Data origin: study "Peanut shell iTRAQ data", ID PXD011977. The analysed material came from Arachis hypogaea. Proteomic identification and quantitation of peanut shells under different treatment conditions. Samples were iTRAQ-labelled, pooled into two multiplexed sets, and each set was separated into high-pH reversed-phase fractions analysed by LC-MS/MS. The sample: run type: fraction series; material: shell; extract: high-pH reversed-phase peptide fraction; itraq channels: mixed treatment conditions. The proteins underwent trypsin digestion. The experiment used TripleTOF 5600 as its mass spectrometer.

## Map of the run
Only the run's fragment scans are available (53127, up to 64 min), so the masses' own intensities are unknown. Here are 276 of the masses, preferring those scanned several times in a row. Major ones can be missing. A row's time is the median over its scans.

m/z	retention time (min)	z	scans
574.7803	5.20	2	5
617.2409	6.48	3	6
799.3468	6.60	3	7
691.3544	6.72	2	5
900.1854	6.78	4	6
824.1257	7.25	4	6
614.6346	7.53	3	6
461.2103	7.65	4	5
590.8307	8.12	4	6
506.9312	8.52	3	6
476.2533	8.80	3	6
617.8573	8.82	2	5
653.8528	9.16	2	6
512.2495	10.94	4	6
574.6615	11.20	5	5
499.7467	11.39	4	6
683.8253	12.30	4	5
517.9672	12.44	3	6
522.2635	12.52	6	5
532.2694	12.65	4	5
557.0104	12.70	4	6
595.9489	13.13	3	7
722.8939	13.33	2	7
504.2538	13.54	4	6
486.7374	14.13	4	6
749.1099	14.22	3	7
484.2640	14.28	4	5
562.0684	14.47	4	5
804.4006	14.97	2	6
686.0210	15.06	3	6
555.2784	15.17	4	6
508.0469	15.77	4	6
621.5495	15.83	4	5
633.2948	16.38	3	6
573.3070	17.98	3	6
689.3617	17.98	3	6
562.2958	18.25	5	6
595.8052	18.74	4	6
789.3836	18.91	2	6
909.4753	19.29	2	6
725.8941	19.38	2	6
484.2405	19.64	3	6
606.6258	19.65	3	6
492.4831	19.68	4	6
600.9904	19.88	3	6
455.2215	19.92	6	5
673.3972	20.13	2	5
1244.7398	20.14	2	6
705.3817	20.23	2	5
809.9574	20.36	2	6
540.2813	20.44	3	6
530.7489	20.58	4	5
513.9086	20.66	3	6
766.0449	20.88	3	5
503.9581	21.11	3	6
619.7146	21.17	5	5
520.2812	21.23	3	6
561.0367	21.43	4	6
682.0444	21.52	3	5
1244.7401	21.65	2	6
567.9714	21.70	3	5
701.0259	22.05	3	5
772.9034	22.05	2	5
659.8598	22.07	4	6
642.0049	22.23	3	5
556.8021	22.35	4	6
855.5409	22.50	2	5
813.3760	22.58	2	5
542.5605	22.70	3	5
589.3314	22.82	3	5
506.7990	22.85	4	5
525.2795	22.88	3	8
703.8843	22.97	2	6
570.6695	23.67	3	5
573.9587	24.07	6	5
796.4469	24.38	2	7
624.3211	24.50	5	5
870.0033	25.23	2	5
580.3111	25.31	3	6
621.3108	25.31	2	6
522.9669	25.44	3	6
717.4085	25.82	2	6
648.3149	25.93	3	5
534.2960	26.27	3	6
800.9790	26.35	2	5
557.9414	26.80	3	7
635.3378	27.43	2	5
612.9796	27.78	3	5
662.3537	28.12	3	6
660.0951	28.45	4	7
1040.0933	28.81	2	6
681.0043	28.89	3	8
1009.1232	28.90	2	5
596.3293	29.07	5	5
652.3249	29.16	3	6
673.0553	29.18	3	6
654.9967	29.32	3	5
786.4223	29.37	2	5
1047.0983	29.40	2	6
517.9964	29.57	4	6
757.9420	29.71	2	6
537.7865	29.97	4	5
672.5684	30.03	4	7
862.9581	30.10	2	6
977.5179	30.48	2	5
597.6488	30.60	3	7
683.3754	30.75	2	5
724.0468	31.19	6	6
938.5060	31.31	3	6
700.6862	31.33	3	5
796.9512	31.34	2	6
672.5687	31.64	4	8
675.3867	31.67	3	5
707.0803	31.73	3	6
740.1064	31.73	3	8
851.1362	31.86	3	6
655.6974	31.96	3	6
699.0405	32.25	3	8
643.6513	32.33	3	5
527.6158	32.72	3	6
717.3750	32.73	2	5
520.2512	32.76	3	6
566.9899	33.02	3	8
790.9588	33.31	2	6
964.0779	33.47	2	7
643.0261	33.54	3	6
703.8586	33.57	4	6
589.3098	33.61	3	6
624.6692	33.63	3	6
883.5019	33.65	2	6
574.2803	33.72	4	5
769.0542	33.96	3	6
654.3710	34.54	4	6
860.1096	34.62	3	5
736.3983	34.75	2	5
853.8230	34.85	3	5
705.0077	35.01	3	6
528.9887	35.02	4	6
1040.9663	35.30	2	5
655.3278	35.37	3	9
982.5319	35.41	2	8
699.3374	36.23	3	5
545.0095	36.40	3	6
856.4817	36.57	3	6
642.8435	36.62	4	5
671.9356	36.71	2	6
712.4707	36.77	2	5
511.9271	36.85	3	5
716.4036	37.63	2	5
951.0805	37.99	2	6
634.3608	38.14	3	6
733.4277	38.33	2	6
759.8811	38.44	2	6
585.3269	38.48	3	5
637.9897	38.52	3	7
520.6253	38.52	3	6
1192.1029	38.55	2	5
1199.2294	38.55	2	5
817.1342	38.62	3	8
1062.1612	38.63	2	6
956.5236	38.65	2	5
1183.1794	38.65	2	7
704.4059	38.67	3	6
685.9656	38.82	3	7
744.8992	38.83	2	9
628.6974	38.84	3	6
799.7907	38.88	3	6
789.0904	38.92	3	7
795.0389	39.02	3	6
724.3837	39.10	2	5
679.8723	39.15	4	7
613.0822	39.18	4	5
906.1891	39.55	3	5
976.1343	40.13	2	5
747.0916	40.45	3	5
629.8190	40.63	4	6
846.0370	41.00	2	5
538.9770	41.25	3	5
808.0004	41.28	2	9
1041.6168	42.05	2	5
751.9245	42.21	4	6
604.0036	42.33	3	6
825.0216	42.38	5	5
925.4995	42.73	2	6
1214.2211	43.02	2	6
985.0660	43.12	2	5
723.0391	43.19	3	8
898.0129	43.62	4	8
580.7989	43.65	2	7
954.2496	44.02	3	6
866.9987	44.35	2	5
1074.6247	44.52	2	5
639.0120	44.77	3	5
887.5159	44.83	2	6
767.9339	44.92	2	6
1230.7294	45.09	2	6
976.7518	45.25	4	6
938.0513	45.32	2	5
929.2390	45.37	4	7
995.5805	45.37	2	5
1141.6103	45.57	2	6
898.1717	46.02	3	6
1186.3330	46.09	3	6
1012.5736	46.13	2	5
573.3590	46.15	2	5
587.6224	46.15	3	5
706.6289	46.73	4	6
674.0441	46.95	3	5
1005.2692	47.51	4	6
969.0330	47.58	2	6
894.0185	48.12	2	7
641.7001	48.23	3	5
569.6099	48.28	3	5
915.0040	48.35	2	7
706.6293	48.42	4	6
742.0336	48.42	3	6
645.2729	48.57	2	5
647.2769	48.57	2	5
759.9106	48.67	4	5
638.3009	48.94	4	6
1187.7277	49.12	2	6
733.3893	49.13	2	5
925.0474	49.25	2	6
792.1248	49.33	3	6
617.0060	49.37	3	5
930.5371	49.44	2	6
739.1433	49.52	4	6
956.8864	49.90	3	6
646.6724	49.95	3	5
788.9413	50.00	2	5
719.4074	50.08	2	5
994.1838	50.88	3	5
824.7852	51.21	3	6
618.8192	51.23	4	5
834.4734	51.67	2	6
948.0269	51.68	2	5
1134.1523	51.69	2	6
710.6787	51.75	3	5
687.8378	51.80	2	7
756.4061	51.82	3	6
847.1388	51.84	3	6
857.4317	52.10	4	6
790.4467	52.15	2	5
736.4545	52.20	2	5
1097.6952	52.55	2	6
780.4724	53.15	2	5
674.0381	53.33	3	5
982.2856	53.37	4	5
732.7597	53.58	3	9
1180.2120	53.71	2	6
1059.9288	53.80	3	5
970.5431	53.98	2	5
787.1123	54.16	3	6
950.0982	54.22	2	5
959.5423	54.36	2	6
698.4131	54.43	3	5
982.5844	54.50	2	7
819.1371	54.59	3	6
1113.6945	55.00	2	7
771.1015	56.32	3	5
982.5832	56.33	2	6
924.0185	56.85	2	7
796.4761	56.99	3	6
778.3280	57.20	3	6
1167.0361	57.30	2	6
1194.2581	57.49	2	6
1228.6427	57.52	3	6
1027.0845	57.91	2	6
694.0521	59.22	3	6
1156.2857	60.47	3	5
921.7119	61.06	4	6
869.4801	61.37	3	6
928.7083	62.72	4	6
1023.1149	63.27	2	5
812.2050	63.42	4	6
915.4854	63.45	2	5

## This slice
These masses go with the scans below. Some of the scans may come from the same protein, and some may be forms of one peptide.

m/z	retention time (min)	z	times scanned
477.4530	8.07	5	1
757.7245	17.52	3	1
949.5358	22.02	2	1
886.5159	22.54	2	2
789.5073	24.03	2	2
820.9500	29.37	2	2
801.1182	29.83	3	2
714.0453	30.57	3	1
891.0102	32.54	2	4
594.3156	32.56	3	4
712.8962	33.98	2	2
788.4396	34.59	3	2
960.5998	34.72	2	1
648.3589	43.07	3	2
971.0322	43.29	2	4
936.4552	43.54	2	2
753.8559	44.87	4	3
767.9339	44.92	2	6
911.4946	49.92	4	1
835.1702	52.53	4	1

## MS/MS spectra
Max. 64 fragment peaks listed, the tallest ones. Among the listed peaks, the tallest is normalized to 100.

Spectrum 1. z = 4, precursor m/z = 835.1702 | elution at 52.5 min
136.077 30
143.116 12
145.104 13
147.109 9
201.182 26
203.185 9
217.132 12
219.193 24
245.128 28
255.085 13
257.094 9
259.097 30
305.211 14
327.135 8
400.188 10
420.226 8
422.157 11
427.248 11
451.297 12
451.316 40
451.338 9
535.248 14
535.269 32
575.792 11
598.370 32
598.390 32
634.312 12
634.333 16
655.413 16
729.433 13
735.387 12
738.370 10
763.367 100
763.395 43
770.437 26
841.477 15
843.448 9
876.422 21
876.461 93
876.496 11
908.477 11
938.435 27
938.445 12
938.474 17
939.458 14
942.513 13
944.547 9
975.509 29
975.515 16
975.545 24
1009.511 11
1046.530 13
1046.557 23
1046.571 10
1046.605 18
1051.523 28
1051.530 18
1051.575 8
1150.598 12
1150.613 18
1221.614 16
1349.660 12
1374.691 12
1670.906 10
Interpreted peaks:
ion	m/z
y1 +K[iTRAQ8plex]	451.316
y2 +F	598.390
y3 +M	729.433
b2 +[iTRAQ8plex]-DD	535.269
b3 +V	634.333
b4 +E	763.367
b5 +L	876.461
b6 +V	975.515
b7 +A	1046.571
b10 +VND	1374.691
immonium Y	136.077
whole tag	305.211
Peptide call: [iTRAQ8plex]-DDVELVAVNDPFISTDYM[Oxidation]TYMFK[iTRAQ8plex]
Probability correct: 50%
Close rivals: [iTRAQ8plex]-DDVELVAVNDPFISTDYMTYM[Oxidation]FK[iTRAQ8plex] (35%)
Localization is not certain.
Source protein: Glyceraldehyde-3-phosphate dehydrogenase (Ahy_A10g050542, A0A445B9L1)

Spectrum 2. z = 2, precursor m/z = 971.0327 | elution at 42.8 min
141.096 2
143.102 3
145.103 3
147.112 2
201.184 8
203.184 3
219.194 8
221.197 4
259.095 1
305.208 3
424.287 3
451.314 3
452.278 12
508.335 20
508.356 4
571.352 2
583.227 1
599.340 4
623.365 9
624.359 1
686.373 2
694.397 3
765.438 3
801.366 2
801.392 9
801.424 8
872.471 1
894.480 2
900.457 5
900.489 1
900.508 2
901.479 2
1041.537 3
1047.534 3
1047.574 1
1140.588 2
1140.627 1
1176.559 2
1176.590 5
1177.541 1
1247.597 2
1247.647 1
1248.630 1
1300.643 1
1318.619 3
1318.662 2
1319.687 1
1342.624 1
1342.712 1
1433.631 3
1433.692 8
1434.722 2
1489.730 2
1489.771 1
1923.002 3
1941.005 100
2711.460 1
Interpreted peaks:
ion	m/z
y1 +K[iTRAQ8plex]	451.314
y2 +G	508.335
y3 +N[Deamidated]	623.365
y4 +A	694.397
y5 +A	765.438
y6 +E	894.480
y7 +F	1041.537
y8 +V	1140.627
y11 +FSD	1489.730
b1 +[iTRAQ8plex]-F	452.278
b2 +F	599.340
b3 +S	686.373
b4 +D	801.424
b5 +V	900.489
b6 +F	1047.534
b7 +E	1176.590
b8 +A	1247.647
b9 +A	1318.662
b10 +N[Deamidated]	1433.692
b9-H2O	1300.643
a1	424.287
a2	571.352
parent	1941.005
Peptide call: [iTRAQ8plex]-FFSDVFEAAN[Deamidated]GK[iTRAQ8plex]
Probability correct: 90%
Close rivals: none
Source protein: non-specific serine/threonine protein kinase (Ahy_B04g073476, A0A444ZQI3)

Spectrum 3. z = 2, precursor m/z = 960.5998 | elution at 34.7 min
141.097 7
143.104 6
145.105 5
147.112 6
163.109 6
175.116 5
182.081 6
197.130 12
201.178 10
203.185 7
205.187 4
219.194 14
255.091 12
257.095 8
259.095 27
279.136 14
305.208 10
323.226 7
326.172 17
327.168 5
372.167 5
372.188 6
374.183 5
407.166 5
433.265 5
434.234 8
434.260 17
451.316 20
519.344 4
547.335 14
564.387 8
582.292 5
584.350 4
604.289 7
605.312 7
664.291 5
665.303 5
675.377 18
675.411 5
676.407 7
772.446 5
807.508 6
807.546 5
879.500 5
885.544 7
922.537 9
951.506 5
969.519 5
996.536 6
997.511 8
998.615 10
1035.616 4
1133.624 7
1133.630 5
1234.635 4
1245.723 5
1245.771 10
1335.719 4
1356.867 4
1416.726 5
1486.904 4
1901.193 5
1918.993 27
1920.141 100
Interpreted peaks:
ion	m/z
y1 +K[iTRAQ8plex]	451.316
y6	922.537
y7 +I	1035.616
y9 +PL	1245.771
y11 +LQ	1486.904
b1 +[iTRAQ8plex]-E	434.260
b2 +L	547.335
b4 +QP	772.446
b5 +L	885.544
b6 +I	998.615
a2	519.344
Peptide call: [iTRAQ8plex]-ELQPLIDSGVLK[iTRAQ8plex]
Probability correct: 99%
Close rivals: none
Source protein: PUM-HD domain-containing protein (Ahy_B01g055604, A0A445AWL7)

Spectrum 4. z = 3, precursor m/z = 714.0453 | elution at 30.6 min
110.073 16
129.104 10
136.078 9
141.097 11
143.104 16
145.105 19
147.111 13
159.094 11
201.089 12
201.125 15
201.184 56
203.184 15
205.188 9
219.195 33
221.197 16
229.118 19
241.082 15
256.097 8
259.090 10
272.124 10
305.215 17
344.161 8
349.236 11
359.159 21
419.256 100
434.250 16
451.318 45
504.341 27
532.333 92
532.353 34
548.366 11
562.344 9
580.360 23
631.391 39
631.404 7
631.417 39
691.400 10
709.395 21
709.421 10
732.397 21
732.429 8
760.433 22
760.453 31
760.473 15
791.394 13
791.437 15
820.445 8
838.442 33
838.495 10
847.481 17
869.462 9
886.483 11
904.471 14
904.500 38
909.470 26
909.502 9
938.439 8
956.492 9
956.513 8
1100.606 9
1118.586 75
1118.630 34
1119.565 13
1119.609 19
Interpreted peaks:
ion	m/z
y1 +K[iTRAQ8plex]	451.318
y2 +E	580.360
y3 +E	709.395
y4 +E	838.442
y5 +A	909.470
b1 +[iTRAQ8plex]-N	419.256
b2 +I	532.333
b3 +V	631.404
b4 +E	760.453
b5 +S	847.481
b6 +G	904.500
b8 +VD	1118.586
y2-H2O	562.344
y3-H2O	691.400
y4-H2O	820.445
y7-H2O	1119.565
b6-H2O	886.483
b8-H2O	1100.606
a2	504.341
internal VE	229.118
internal EE-H2O	241.082
internal EE	259.090
internal GVD	272.124
Peptide call: [iTRAQ8plex]-NIVESGVDLAEEEK[iTRAQ8plex]
Probability correct: 99%
Close rivals: none
Source protein: Elongation factor Ts, mitochondrial (EFTS, A0A444YZQ9)

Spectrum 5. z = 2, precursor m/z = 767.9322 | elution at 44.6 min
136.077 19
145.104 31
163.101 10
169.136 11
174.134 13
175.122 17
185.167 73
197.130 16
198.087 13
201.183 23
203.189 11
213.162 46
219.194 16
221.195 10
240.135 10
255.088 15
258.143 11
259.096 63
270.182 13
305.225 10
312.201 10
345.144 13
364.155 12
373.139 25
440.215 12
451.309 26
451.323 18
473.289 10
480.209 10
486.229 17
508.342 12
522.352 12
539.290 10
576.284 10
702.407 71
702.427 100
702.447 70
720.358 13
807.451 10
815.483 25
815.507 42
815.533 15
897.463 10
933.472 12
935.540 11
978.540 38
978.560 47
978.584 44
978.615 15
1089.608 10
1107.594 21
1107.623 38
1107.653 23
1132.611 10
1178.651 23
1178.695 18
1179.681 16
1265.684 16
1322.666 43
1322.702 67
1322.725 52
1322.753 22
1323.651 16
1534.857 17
Interpreted peaks:
ion	m/z
y1 +R	175.122
y6	702.427
y7 +L	815.507
y8 +Y	978.584
y9 +E	1107.623
y10 +A	1178.651
y11 +S	1265.684
y12 +G	1322.702
b2 +VL	213.162
b3 +G	270.182
b7	720.358
y9-H2O	1089.608
b6-H2O	539.290
a2	185.167
parent	1534.857
internal GSAE	345.144
immonium Y	136.077
Peptide call: VLGSAEYLPVFALR
Probability correct: 99%
Close rivals: none
Source protein: K Homology domain-containing protein (Ahy_A02g008888, A0A445EFN7)

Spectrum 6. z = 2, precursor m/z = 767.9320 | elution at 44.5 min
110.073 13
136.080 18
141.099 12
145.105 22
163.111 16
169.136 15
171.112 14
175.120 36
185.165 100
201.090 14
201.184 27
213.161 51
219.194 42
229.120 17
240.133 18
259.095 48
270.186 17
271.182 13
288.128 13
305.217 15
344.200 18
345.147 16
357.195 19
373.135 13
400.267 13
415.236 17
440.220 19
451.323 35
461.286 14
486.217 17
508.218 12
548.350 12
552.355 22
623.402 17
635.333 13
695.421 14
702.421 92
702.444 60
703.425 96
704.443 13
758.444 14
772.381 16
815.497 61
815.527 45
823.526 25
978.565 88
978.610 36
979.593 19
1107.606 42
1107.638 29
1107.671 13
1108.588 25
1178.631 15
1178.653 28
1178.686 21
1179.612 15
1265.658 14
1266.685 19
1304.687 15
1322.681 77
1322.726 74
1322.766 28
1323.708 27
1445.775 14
Same precursor as scan 5 and at about the same time. Recurring here: that scan's b2, b3, y1, y6, y8, y9, y10 and y12.
Interpreted peaks:
ion	m/z
y1 +R	175.120
y6	702.421
y7 +L	815.527
y8 +Y	978.565
y9 +E	1107.606
y10 +A	1178.653
y12 +GS	1322.726
b2 +VL	213.161
b3 +G	270.186
y2-NH3	271.182
y12-H2O	1304.687
a2	185.165
internal PVF	344.200
internal PVFA	415.236
Peptide call: VLGSAEYLPVFALR
Probability correct: 99%
Close rivals: none
Source protein: K Homology domain-containing protein (Ahy_A02g008888, A0A445EFN7)

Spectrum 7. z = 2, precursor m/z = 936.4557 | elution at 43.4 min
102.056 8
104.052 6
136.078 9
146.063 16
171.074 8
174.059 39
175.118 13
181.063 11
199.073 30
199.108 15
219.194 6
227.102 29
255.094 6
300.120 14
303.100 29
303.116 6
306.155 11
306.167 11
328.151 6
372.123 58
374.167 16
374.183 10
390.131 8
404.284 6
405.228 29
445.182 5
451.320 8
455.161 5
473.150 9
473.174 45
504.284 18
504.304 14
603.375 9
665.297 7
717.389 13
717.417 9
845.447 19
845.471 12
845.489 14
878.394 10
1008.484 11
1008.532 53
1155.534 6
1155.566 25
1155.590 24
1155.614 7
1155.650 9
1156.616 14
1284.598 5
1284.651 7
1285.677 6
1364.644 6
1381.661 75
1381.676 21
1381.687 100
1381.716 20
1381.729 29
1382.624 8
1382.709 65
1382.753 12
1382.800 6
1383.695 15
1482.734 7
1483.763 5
Interpreted peaks:
ion	m/z
y1 +R	175.118
y2 +M	306.155
y3 +V	405.228
y4 +V	504.304
y5 +V	603.375
y6 +N	717.417
y7 +Q	845.471
y8 +Y	1008.532
y9 +F	1155.590
y10 +E	1284.651
y11 +P	1381.687
y12 +T	1482.734
b1 +[Acetyl]-M	174.059
b2 +E	303.100
b3 +S	390.131
y11-NH3	1364.644
b3-H2O	372.123
b4-H2O	473.174
a1	146.063
internal TP	199.108
internal PE	227.102
internal TPE	328.151
internal PEFYQ	665.297
immonium E	102.056
immonium M	104.052
immonium Y	136.078
Peptide call: [Acetyl]-MESTPEFYQNVVVMR
Probability correct: 99%
Close rivals: none
Source protein: Phosphoglycerate mutase family protein (Ahy_A02g009502, A0A445EH75)

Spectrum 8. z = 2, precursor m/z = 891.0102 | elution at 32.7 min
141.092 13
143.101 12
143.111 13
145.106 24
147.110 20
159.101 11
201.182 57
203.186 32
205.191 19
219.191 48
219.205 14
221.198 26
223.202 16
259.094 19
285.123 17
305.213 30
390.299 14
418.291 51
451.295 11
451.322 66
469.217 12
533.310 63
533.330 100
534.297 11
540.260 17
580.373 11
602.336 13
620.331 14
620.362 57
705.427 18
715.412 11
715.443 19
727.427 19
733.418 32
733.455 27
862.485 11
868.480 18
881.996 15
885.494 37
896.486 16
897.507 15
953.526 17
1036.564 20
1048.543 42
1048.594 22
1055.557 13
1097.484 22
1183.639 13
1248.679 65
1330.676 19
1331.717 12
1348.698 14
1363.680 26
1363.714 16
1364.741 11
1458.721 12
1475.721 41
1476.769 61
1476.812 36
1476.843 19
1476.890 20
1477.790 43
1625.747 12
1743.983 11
Interpreted peaks:
ion	m/z
y1 +K[iTRAQ8plex]	451.322
y3 +FE	727.427
y5 +GT	885.494
y6 +Y	1048.543
y8 +SI	1248.679
y9 +D	1363.714
b1 +[iTRAQ8plex]-L	418.291
b2 +D	533.330
b3 +S	620.362
b5 +IY	896.486
b6 +G	953.526
b9 +TFE	1330.676
y5-NH3	868.480
b3-H2O	602.336
b4-H2O	715.443
b7-H2O	1036.564
b8-H2O	1183.639
a1	390.299
parent-H2O++	881.996
whole tag	305.213
Peptide call: [iTRAQ8plex]-LDSIYGTFEK[iTRAQ8plex]
Probability correct: 99%
Close rivals: none
Source protein: 60S ribosomal protein L4/L1 (A0A075BIU4)

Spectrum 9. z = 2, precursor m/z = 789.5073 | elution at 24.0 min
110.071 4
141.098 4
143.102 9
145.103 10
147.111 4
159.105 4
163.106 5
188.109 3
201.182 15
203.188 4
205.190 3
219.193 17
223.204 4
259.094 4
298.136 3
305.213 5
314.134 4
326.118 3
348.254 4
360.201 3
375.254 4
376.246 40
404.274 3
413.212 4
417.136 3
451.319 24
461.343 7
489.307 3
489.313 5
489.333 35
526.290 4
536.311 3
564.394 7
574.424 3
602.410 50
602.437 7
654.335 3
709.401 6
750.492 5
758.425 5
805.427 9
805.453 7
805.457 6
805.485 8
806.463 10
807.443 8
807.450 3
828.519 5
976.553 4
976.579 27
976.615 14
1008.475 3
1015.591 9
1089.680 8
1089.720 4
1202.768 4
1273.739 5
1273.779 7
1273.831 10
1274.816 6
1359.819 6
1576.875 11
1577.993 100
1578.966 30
Interpreted peaks:
ion	m/z
y1 +K[iTRAQ8plex]	451.319
y2 +L	564.394
y4 +SV	750.492
y6 +PE	976.615
y7 +I	1089.680
y8 +I	1202.768
b1 +[iTRAQ8plex]-A	376.246
b2 +I	489.333
b3 +I	602.410
b5 +PE	828.519
a1	348.254
a2	461.343
a3	574.424
internal PES	314.134
internal PESVL	526.290
whole tag	305.213
Peptide call: [iTRAQ8plex]-AIIPESVLK[iTRAQ8plex]
Probability correct: 98%
Close rivals: none
Source protein: a variant or close relative of 60S ribosomal protein (Ahy_B06g086064, A0A444YWM5)

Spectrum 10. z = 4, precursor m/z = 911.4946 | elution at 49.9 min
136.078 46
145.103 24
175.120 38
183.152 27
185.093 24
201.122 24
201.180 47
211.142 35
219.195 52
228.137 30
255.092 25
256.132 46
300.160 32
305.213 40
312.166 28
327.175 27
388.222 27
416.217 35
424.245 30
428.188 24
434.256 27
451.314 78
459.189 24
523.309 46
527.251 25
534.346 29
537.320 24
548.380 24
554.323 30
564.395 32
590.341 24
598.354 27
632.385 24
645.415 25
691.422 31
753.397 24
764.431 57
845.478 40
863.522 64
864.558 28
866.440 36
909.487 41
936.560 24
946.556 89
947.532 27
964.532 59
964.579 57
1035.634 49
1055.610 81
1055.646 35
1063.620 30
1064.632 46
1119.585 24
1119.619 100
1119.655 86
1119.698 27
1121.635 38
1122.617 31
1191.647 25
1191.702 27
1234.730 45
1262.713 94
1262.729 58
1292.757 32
Interpreted peaks:
ion	m/z
y1 +K[iTRAQ8plex]	451.314
y2 +M[Oxidation]	598.354
y5 +PDV	909.487
y7 +PL	1119.655
b2 +[Acetyl]-AA	185.093
b3 +A	256.132
b8	764.431
b9 +V	863.522
b11 +TV	1063.620
b12 +Q	1191.702
b13 +A	1262.729
y7-CH4SO	1055.646
b10-H2O	946.556
b10-NH3	947.532
b11-H2O++	523.309
a3	228.137
a11	1035.634
a13	1234.730
whole tag	305.213
Peptide call: [Acetyl]-AAAAARPIVTVQALEGDMATDSAATVPLPDVM[Oxidation]K[iTRAQ8plex]
Probability correct: 90%
Close rivals: none
Source protein: 60S ribosomal protein L4/L1 (A0A075BIU4)

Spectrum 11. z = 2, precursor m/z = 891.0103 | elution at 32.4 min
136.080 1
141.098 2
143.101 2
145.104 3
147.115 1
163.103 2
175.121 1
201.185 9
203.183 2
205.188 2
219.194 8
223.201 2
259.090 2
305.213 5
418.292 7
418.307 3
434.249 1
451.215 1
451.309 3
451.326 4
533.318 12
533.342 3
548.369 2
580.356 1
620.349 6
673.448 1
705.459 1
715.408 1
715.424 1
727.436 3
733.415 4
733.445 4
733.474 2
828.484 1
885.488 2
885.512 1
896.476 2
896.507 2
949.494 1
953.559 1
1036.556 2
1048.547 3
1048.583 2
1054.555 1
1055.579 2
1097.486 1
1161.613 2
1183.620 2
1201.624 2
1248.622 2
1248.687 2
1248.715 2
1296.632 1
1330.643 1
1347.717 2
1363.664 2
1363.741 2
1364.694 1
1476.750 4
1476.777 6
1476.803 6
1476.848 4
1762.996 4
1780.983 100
Same precursor as scan 8 and at about the same time. The peaks in common include that scan's b1, b2, b3, y1, y3, y5, y6 and y8.
Interpreted peaks:
ion	m/z
y1 +K[iTRAQ8plex]	451.326
y2 +E	580.356
y3 +F	727.436
y4 +T	828.484
y5 +G	885.488
y6 +Y	1048.547
y7 +I	1161.613
y8 +S	1248.687
b1 +[iTRAQ8plex]-L	418.292
b2 +D	533.318
b3 +S	620.349
b4 +I	733.445
b5 +Y	896.507
b7 +GT	1054.555
b8 +F	1201.624
y5-H2O++	434.249
b4-H2O	715.424
b7-H2O	1036.556
b8-H2O	1183.620
parent	1780.983
Peptide call: [iTRAQ8plex]-LDSIYGTFEK[iTRAQ8plex]
Probability correct: 99%
Close rivals: none
Source protein: 60S ribosomal protein L4/L1 (A0A075BIU4)

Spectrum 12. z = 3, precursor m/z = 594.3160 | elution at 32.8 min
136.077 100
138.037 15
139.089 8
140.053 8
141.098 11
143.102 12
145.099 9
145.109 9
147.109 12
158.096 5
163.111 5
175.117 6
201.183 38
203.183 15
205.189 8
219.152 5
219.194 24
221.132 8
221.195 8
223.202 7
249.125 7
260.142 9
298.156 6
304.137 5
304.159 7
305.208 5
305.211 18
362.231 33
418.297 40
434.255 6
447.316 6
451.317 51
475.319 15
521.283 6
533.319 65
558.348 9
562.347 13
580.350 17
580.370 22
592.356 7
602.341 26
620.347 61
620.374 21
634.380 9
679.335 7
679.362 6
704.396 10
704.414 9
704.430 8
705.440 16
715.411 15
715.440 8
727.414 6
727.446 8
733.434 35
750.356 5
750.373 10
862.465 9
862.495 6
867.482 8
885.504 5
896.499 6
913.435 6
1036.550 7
Interpreted peaks:
ion	m/z
y1 +R	175.117
y2 +E	304.159
y5 +FVE	679.335
y6 +A	750.373
y7 +Y	913.435
b1 +[iTRAQ8plex]-G	362.231
b2 +I	475.319
b4 +TQ	704.414
b5 +Y	867.482
b3-H2O	558.348
a2	447.316
immonium Y	136.077
whole tag	305.211
Peptide call: [iTRAQ8plex]-GITQYYAFVEER selected as M+1
Probability correct: 95%
Close rivals: none
Source protein: RNA helicase (Ahy_B02g057246, A0A445ABD6)

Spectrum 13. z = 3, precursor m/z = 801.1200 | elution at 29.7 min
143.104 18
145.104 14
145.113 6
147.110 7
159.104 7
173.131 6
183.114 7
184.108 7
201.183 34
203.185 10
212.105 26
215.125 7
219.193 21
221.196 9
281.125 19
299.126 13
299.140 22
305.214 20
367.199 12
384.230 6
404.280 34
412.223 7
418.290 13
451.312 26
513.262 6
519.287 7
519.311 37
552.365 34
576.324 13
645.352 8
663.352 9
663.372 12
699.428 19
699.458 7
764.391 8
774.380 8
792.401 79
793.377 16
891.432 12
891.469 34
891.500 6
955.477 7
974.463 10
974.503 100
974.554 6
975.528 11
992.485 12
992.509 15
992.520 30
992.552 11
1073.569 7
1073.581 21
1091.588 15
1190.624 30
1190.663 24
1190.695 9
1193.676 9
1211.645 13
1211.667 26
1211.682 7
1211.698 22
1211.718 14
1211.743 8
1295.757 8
Interpreted peaks:
ion	m/z
y1 +K[iTRAQ8plex]	451.312
y2 +T	552.365
y3 +F	699.428
y8	1211.698
b1 +[iTRAQ8plex]-V	404.280
b2 +D	519.311
b3 +G	576.324
b4 +S	663.352
b5 +E	792.401
b6 +V	891.469
b7 +T	992.520
b8 +V	1091.588
b9 +V	1190.663
y8-H2O	1193.676
b4-H2O	645.352
b5-H2O	774.380
b7-H2O	974.503
b8-H2O	1073.581
internal PN-CO	184.108
internal PN	212.105
internal PNSLT	513.262
whole tag	305.214
Peptide call: [iTRAQ8plex]-VDGSEVTVVPNSLTFTK[iTRAQ8plex]
Probability correct: 99%
Close rivals: none
Source protein: non-specific serine/threonine protein kinase (Ahy_B04g073476, A0A444ZQI3)

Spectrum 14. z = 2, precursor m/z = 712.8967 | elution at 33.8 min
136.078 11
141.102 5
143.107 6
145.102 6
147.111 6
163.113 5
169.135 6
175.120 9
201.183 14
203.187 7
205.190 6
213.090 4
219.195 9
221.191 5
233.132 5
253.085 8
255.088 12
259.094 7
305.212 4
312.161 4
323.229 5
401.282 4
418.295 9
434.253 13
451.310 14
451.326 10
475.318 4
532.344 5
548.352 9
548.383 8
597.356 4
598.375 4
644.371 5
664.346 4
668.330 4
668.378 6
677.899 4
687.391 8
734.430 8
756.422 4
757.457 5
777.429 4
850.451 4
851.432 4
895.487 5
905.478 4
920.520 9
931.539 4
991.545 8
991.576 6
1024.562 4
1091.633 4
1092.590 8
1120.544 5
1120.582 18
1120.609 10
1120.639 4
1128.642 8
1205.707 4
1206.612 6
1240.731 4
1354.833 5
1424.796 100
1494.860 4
Interpreted peaks:
ion	m/z
y1 +R	175.120
y3 +LI	401.282
y5 +NE	644.371
y6 +I	757.457
y7 +Y	920.520
y8 +A	991.545
b1 +[iTRAQ8plex]-E	434.253
b5	895.487
b7-NH3	1120.582
parent	1424.796
immonium Y	136.078
whole tag	305.212
Peptide call: [iTRAQ8plex]-EAYINELIR
Probability correct: 99%
Close rivals: none
Source protein: 60S ribosomal protein (Ahy_B06g086064, A0A444YWM5)

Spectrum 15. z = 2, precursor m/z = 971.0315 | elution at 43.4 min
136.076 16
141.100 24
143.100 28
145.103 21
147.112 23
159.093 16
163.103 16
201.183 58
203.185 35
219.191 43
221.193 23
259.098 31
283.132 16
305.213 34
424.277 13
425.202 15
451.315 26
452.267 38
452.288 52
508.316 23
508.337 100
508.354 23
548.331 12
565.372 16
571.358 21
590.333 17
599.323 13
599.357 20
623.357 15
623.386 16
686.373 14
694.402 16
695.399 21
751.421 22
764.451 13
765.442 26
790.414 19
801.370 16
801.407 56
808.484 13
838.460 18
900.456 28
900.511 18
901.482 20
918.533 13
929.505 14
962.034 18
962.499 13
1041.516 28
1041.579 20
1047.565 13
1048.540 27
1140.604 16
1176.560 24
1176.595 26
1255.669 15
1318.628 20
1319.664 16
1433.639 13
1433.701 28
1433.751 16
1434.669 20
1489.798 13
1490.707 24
The same precursor as scan 2. The peaks in common include that scan's b7, b10, y1, y2, y3, y4, y5 and y8.
Interpreted peaks:
ion	m/z
y1 +K[iTRAQ8plex]	451.315
y2 +G	508.337
y3 +N[Deamidated]	623.357
y4 +A	694.402
y5 +A	765.442
y8 +VFE	1140.604
y9 +D	1255.669
b1 +[iTRAQ8plex]-F	452.288
b2 +F	599.357
b3 +S	686.373
b4 +D	801.407
b6 +VF	1047.565
b7 +E	1176.595
b10 +AAN[Deamidated]	1433.701
b11 +G	1490.707
a2	571.358
parent-NH3++	962.499
whole tag	305.213
Peptide call: [iTRAQ8plex]-FFSDVFEAAN[Deamidated]GK[iTRAQ8plex]
Probability correct: 90%
Close rivals: none
Source protein: non-specific serine/threonine protein kinase (Ahy_B04g073476, A0A444ZQI3)

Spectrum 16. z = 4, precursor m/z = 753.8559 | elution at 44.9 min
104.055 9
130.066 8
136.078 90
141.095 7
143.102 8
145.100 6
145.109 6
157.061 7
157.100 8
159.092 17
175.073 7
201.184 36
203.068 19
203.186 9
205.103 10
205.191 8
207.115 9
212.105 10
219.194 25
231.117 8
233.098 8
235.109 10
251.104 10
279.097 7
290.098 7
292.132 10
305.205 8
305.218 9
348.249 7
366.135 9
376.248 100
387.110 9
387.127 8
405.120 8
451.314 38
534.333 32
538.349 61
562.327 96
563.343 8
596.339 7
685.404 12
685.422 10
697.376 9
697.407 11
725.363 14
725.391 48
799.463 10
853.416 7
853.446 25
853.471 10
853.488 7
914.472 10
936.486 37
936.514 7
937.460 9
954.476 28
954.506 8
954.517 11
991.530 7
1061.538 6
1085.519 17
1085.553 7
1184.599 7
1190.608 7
Interpreted peaks:
ion	m/z
y1 +K[iTRAQ8plex]	451.314
y2 +S	538.349
y3 +F	685.422
y4 +N	799.463
y5 +D	914.472
y6 +F	1061.538
y7 +E	1190.608
b1 +[iTRAQ8plex]-A	376.248
b2 +W	562.327
b3 +Y	725.391
b4 +Q	853.446
b5 +T	954.506
b6 +M	1085.553
b7 +V	1184.599
b5-H2O	936.486
b5-NH3	937.460
a1	348.249
a2	534.333
a3	697.407
internal MV	231.117
internal YA	235.109
internal DY-CO	251.104
internal DY	279.097
internal SDS	290.098
immonium M	104.055
immonium Y	136.078
immonium W	159.092
Peptide call: [iTRAQ8plex]-AWYQTMVSDSDYAEFDNFSK[iTRAQ8plex]
Probability correct: 99%
Close rivals: none
Source protein: 60S ribosomal protein L4/L1 (A0A075BIU4)

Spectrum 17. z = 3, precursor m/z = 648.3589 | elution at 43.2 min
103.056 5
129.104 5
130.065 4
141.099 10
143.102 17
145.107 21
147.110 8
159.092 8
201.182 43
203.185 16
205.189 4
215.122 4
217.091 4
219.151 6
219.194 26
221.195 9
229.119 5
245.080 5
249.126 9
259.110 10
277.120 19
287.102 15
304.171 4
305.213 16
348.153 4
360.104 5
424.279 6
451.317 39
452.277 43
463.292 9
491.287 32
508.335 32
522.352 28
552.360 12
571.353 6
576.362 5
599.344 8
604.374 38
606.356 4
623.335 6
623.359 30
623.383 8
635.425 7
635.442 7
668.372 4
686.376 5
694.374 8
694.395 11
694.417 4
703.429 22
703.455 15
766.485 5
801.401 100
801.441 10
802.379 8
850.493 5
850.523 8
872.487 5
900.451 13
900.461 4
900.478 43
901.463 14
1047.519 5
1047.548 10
Interpreted peaks:
ion	m/z
y1 +K[iTRAQ8plex]	451.317
y2 +G	508.335
y3 +N[Deamidated]	623.359
y4 +A	694.395
b1 +[iTRAQ8plex]-F	452.277
b2 +F	599.344
b3 +S	686.376
b4 +D	801.401
b5 +V	900.478
b6 +F	1047.548
b3-H2O	668.372
a1	424.279
a2	571.353
internal FEA	348.153
Peptide call: [iTRAQ8plex]-FFSDVFEAAN[Deamidated]GK[iTRAQ8plex] selected as M+2
Probability correct: 90%
Close rivals: none
Source protein: non-specific serine/threonine protein kinase (Ahy_B04g073476, A0A444ZQI3)

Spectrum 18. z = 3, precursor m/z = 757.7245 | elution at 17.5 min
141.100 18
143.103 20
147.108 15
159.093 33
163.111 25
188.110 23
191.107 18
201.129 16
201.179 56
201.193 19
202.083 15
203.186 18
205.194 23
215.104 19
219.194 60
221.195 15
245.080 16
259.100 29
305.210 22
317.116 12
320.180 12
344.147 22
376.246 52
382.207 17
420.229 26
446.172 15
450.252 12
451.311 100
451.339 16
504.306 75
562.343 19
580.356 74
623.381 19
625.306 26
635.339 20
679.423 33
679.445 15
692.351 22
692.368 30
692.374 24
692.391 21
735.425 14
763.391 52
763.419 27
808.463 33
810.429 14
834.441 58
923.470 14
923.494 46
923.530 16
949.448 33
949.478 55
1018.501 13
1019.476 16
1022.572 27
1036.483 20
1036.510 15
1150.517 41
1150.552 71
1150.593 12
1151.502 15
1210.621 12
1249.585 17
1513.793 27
Interpreted peaks:
ion	m/z
y1 +K[iTRAQ8plex]	451.311
y2 +E	580.356
y3 +V	679.423
y4 +E	808.463
y5 +D	923.494
y6 +V	1022.572
b1 +[iTRAQ8plex]-A	376.246
b2 +Q	504.306
b3 +M	635.339
b4 +G	692.368
b5 +A	763.419
b6 +A	834.441
b7 +D	949.478
b8 +S	1036.510
b9 +N	1150.552
y2-H2O	562.343
b8-H2O	1018.501
b8-NH3	1019.476
internal SN	202.083
internal VD	215.104
whole tag	305.210
Peptide call: [iTRAQ8plex]-AQMGAADSNVVDEVEK[iTRAQ8plex]
Probability correct: 99%
Close rivals: none
Source protein: RNA helicase (Ahy_B02g057246, A0A445ABD6)

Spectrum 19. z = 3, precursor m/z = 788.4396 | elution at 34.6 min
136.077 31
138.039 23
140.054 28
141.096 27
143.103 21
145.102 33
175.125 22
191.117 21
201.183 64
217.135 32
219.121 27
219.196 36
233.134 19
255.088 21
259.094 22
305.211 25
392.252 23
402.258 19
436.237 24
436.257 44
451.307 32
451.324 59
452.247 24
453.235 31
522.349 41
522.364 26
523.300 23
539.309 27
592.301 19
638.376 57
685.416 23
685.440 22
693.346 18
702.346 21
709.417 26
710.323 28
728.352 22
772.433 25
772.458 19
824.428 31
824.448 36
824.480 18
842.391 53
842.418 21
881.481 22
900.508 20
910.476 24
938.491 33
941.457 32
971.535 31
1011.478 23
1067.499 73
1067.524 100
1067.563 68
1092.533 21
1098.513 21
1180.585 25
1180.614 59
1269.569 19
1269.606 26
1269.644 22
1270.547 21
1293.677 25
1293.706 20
Interpreted peaks:
ion	m/z
y1 +K[iTRAQ8plex]	451.324
y2 +A	522.349
y3 +Y	685.416
y4 +S	772.458
y5 +Q	900.508
y6 +A	971.535
b1 +[iTRAQ8plex]-S	392.252
b2 +F	539.309
b3 +V	638.376
b4 +A	709.417
b5 +D	824.448
b6 +G	881.481
b7 +G	938.491
b8 +E	1067.524
b9 +L	1180.614
b10 +L	1293.706
immonium Y	136.077
whole tag	305.211
Peptide call: [iTRAQ8plex]-SFVADGGELLVAQSYAK[iTRAQ8plex]
Probability correct: 99%
Close rivals: none
Source protein: Aspartate aminotransferase (Ahy_A10g048140, A0A445B4C1)

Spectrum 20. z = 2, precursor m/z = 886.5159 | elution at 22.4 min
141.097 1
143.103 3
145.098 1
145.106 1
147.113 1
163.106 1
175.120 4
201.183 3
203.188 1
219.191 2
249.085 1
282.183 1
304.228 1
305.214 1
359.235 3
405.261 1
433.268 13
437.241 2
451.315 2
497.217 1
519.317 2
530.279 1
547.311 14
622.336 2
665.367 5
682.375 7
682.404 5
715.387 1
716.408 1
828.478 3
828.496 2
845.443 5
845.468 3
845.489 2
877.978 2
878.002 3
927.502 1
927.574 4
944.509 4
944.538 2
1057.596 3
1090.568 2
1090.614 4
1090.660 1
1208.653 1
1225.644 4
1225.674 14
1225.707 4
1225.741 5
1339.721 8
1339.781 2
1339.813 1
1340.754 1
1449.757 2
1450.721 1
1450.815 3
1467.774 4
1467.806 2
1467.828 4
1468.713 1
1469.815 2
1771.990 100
Interpreted peaks:
ion	m/z
y1 +R	175.120
y3 +LA	359.235
y6 +PPE	682.375
y7 +Y	845.443
y8 +V	944.509
y9 +L	1057.596
y11 +PA	1225.707
y12 +N	1339.721
b1 +[iTRAQ8plex]-Q	433.268
b2 +N	547.311
b4 +PA	715.387
b5 +L	828.496
b6 +V	927.574
b7 +Y	1090.614
y6-NH3	665.367
y8-NH3	927.502
y11-NH3	1208.653
b2-NH3	530.279
a2	519.317
parent-NH3++	878.002
parent	1771.990
Peptide call: [iTRAQ8plex]-QNPALVYPPELAR
Probability correct: 99%
Close rivals: none
Source protein: Pectinesterase inhibitor domain-containing protein (Ahy_B03g063663, A0A444ZXQ1)

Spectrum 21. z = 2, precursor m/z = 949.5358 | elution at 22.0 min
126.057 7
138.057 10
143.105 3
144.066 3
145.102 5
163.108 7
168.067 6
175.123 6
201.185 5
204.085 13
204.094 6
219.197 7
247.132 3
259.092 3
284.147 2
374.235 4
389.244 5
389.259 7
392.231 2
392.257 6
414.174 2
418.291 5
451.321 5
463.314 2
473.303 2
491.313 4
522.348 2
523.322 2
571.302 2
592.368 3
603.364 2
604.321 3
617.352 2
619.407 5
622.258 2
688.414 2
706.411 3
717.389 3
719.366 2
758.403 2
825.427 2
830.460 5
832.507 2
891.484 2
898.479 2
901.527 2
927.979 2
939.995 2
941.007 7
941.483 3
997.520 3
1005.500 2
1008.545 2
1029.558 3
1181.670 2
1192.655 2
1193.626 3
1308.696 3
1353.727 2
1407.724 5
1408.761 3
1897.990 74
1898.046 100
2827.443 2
Interpreted peaks:
ion	m/z
y3 +TLR	389.244
y6 +NVD	717.389
y7 +I	830.460
y8 +A	901.527
y9 +Q	1029.558
y10 +Y	1192.655
y12 +TN	1407.724
b2 +[iTRAQ8plex]-SV	491.313
b3 +T	592.368
b4 +N	706.411
b6 +YQ	997.520
b8 +AI	1181.670
b2-H2O	473.303
a2	463.314
parent-NH3++	941.007
Peptide call: [iTRAQ8plex]-SVTNYQAINVDTLR
Probability correct: 90%
Close rivals: none
Source protein: Plastid lipid-associated protein/fibrillin conserved domain-containing protein (Ahy_B10g101384, A0A444WZE0)

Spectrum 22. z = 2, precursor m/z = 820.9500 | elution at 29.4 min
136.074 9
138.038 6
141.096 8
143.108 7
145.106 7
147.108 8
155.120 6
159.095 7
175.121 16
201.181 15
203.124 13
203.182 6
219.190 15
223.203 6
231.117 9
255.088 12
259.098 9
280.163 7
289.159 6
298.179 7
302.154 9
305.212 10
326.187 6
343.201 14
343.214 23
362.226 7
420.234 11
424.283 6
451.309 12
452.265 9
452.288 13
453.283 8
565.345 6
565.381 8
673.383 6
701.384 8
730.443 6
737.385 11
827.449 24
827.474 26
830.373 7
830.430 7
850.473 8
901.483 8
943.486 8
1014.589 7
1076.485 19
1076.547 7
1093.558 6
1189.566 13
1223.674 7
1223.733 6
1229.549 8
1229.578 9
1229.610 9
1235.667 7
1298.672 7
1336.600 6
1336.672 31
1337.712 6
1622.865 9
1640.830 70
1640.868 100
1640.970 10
Interpreted peaks:
ion	m/z
y1 +R	175.121
y3 +PA	343.214
b1 +[iTRAQ8plex]-F	452.288
b2 +L	565.381
b9	1298.672
y3-NH3	326.187
parent	1640.868
Peptide call: [iTRAQ8plex]-FLPSEFGTDPAR
Probability correct: 65%
Close rivals: none
Source protein: NmrA-like domain-containing protein (Ahy_A01g003755, A0A445ETT4), if the peptide is right

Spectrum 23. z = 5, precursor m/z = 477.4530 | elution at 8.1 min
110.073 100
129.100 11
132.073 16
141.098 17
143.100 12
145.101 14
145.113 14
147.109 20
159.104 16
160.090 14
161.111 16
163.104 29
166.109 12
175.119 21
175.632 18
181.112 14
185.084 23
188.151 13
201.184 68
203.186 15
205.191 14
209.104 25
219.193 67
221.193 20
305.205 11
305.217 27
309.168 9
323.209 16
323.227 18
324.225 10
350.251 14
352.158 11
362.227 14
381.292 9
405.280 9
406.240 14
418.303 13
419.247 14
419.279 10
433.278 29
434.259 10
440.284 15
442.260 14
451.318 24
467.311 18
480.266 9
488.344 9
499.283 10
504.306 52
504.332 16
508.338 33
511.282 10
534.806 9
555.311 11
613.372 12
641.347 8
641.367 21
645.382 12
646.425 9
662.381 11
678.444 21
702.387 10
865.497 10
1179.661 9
Interpreted peaks: -
Peptide call: no peptide assigned

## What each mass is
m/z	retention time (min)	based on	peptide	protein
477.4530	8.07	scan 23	unassigned	-
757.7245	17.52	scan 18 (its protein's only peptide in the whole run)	[iTRAQ8plex]-AQMGAADSNVVDEVEK[iTRAQ8plex]	RNA helicase (A0A445ABD6) (rests on one peptide)
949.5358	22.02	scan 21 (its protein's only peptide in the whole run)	[iTRAQ8plex]-SVTNYQAINVDTLR	Plastid lipid-associated protein/fibrillin conserved domain-containing protein (A0A444WZE0) (rests on one peptide)
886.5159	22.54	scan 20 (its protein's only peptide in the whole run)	[iTRAQ8plex]-QNPALVYPPELAR	Pectinesterase inhibitor domain-containing protein (A0A444ZXQ1) (rests on one peptide)
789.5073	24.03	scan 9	[iTRAQ8plex]-AIIPESVLK[iTRAQ8plex]	a variant or close relative of 60S ribosomal protein (A0A444YWM5)
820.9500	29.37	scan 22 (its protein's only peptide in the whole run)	[iTRAQ8plex]-FLPSEFGTDPAR (uncertain)	NmrA-like domain-containing protein (A0A445ETT4), if the peptide is right (rests on one peptide)
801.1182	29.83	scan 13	[iTRAQ8plex]-VDGSEVTVVPNSLTFTK[iTRAQ8plex]	non-specific serine/threonine protein kinase (A0A444ZQI3)
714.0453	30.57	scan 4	[iTRAQ8plex]-NIVESGVDLAEEEK[iTRAQ8plex]	EFTS
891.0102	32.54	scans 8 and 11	[iTRAQ8plex]-LDSIYGTFEK[iTRAQ8plex]	60S ribosomal protein L4/L1 (A0A075BIU4)
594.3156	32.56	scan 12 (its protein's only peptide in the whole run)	[iTRAQ8plex]-GITQYYAFVEER selected as M+1	RNA helicase (A0A445ABD6) (rests on one peptide)
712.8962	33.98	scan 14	[iTRAQ8plex]-EAYINELIR	60S ribosomal protein (A0A444YWM5)
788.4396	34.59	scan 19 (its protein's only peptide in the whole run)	[iTRAQ8plex]-SFVADGGELLVAQSYAK[iTRAQ8plex]	Aspartate aminotransferase (A0A445B4C1) (rests on one peptide)
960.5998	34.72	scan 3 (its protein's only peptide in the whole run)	[iTRAQ8plex]-ELQPLIDSGVLK[iTRAQ8plex]	PUM-HD domain-containing protein (A0A445AWL7) (rests on one peptide)
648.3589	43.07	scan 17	[iTRAQ8plex]-FFSDVFEAAN[Deamidated]GK[iTRAQ8plex] selected as M+2	non-specific serine/threonine protein kinase (A0A444ZQI3)
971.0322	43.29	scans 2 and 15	[iTRAQ8plex]-FFSDVFEAAN[Deamidated]GK[iTRAQ8plex]	non-specific serine/threonine protein kinase (A0A444ZQI3)
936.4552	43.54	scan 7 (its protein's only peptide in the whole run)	[Acetyl]-MESTPEFYQNVVVMR	Phosphoglycerate mutase family protein (A0A445EH75) (rests on one peptide)
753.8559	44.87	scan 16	[iTRAQ8plex]-AWYQTMVSDSDYAEFDNFSK[iTRAQ8plex]	60S ribosomal protein L4/L1 (A0A075BIU4)
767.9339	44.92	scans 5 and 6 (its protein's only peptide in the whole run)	VLGSAEYLPVFALR	K Homology domain-containing protein (A0A445EFN7) (rests on one peptide)
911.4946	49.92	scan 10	[Acetyl]-AAAAARPIVTVQALEGDMATDSAATVPLPDVM[Oxidation]K[iTRAQ8plex]	60S ribosomal protein L4/L1 (A0A075BIU4)
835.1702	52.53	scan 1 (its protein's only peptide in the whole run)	[iTRAQ8plex]-DDVELVAVNDPFISTDYM[Oxidation]TYMFK[iTRAQ8plex] (site uncertain)	Glyceraldehyde-3-phosphate dehydrogenase (A0A445B9L1) (rests on one peptide)

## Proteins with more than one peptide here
- Scans 2, 13, 15 and 17: 2 peptides of non-specific serine/threonine protein kinase (Ahy_B04g073476, A0A444ZQI3). These scans cover residues 1169-1180 and 1711-1727 of its 1773 residues.
- Scans 8, 10, 11 and 16: 3 peptides of 60S ribosomal protein L4/L1 (A0A075BIU4). These scans cover residues 2-34, 266-275 and 381-400 of its 406 residues.
- Scans 9 and 14: 2 peptides of 60S ribosomal protein (Ahy_B06g086064, A0A444YWM5) or of its close relatives.
- Scans 12 and 18: 2 peptides of RNA helicase (Ahy_B02g057246, A0A445ABD6). These scans cover residues 88-103 and 352-363 of its 517 residues.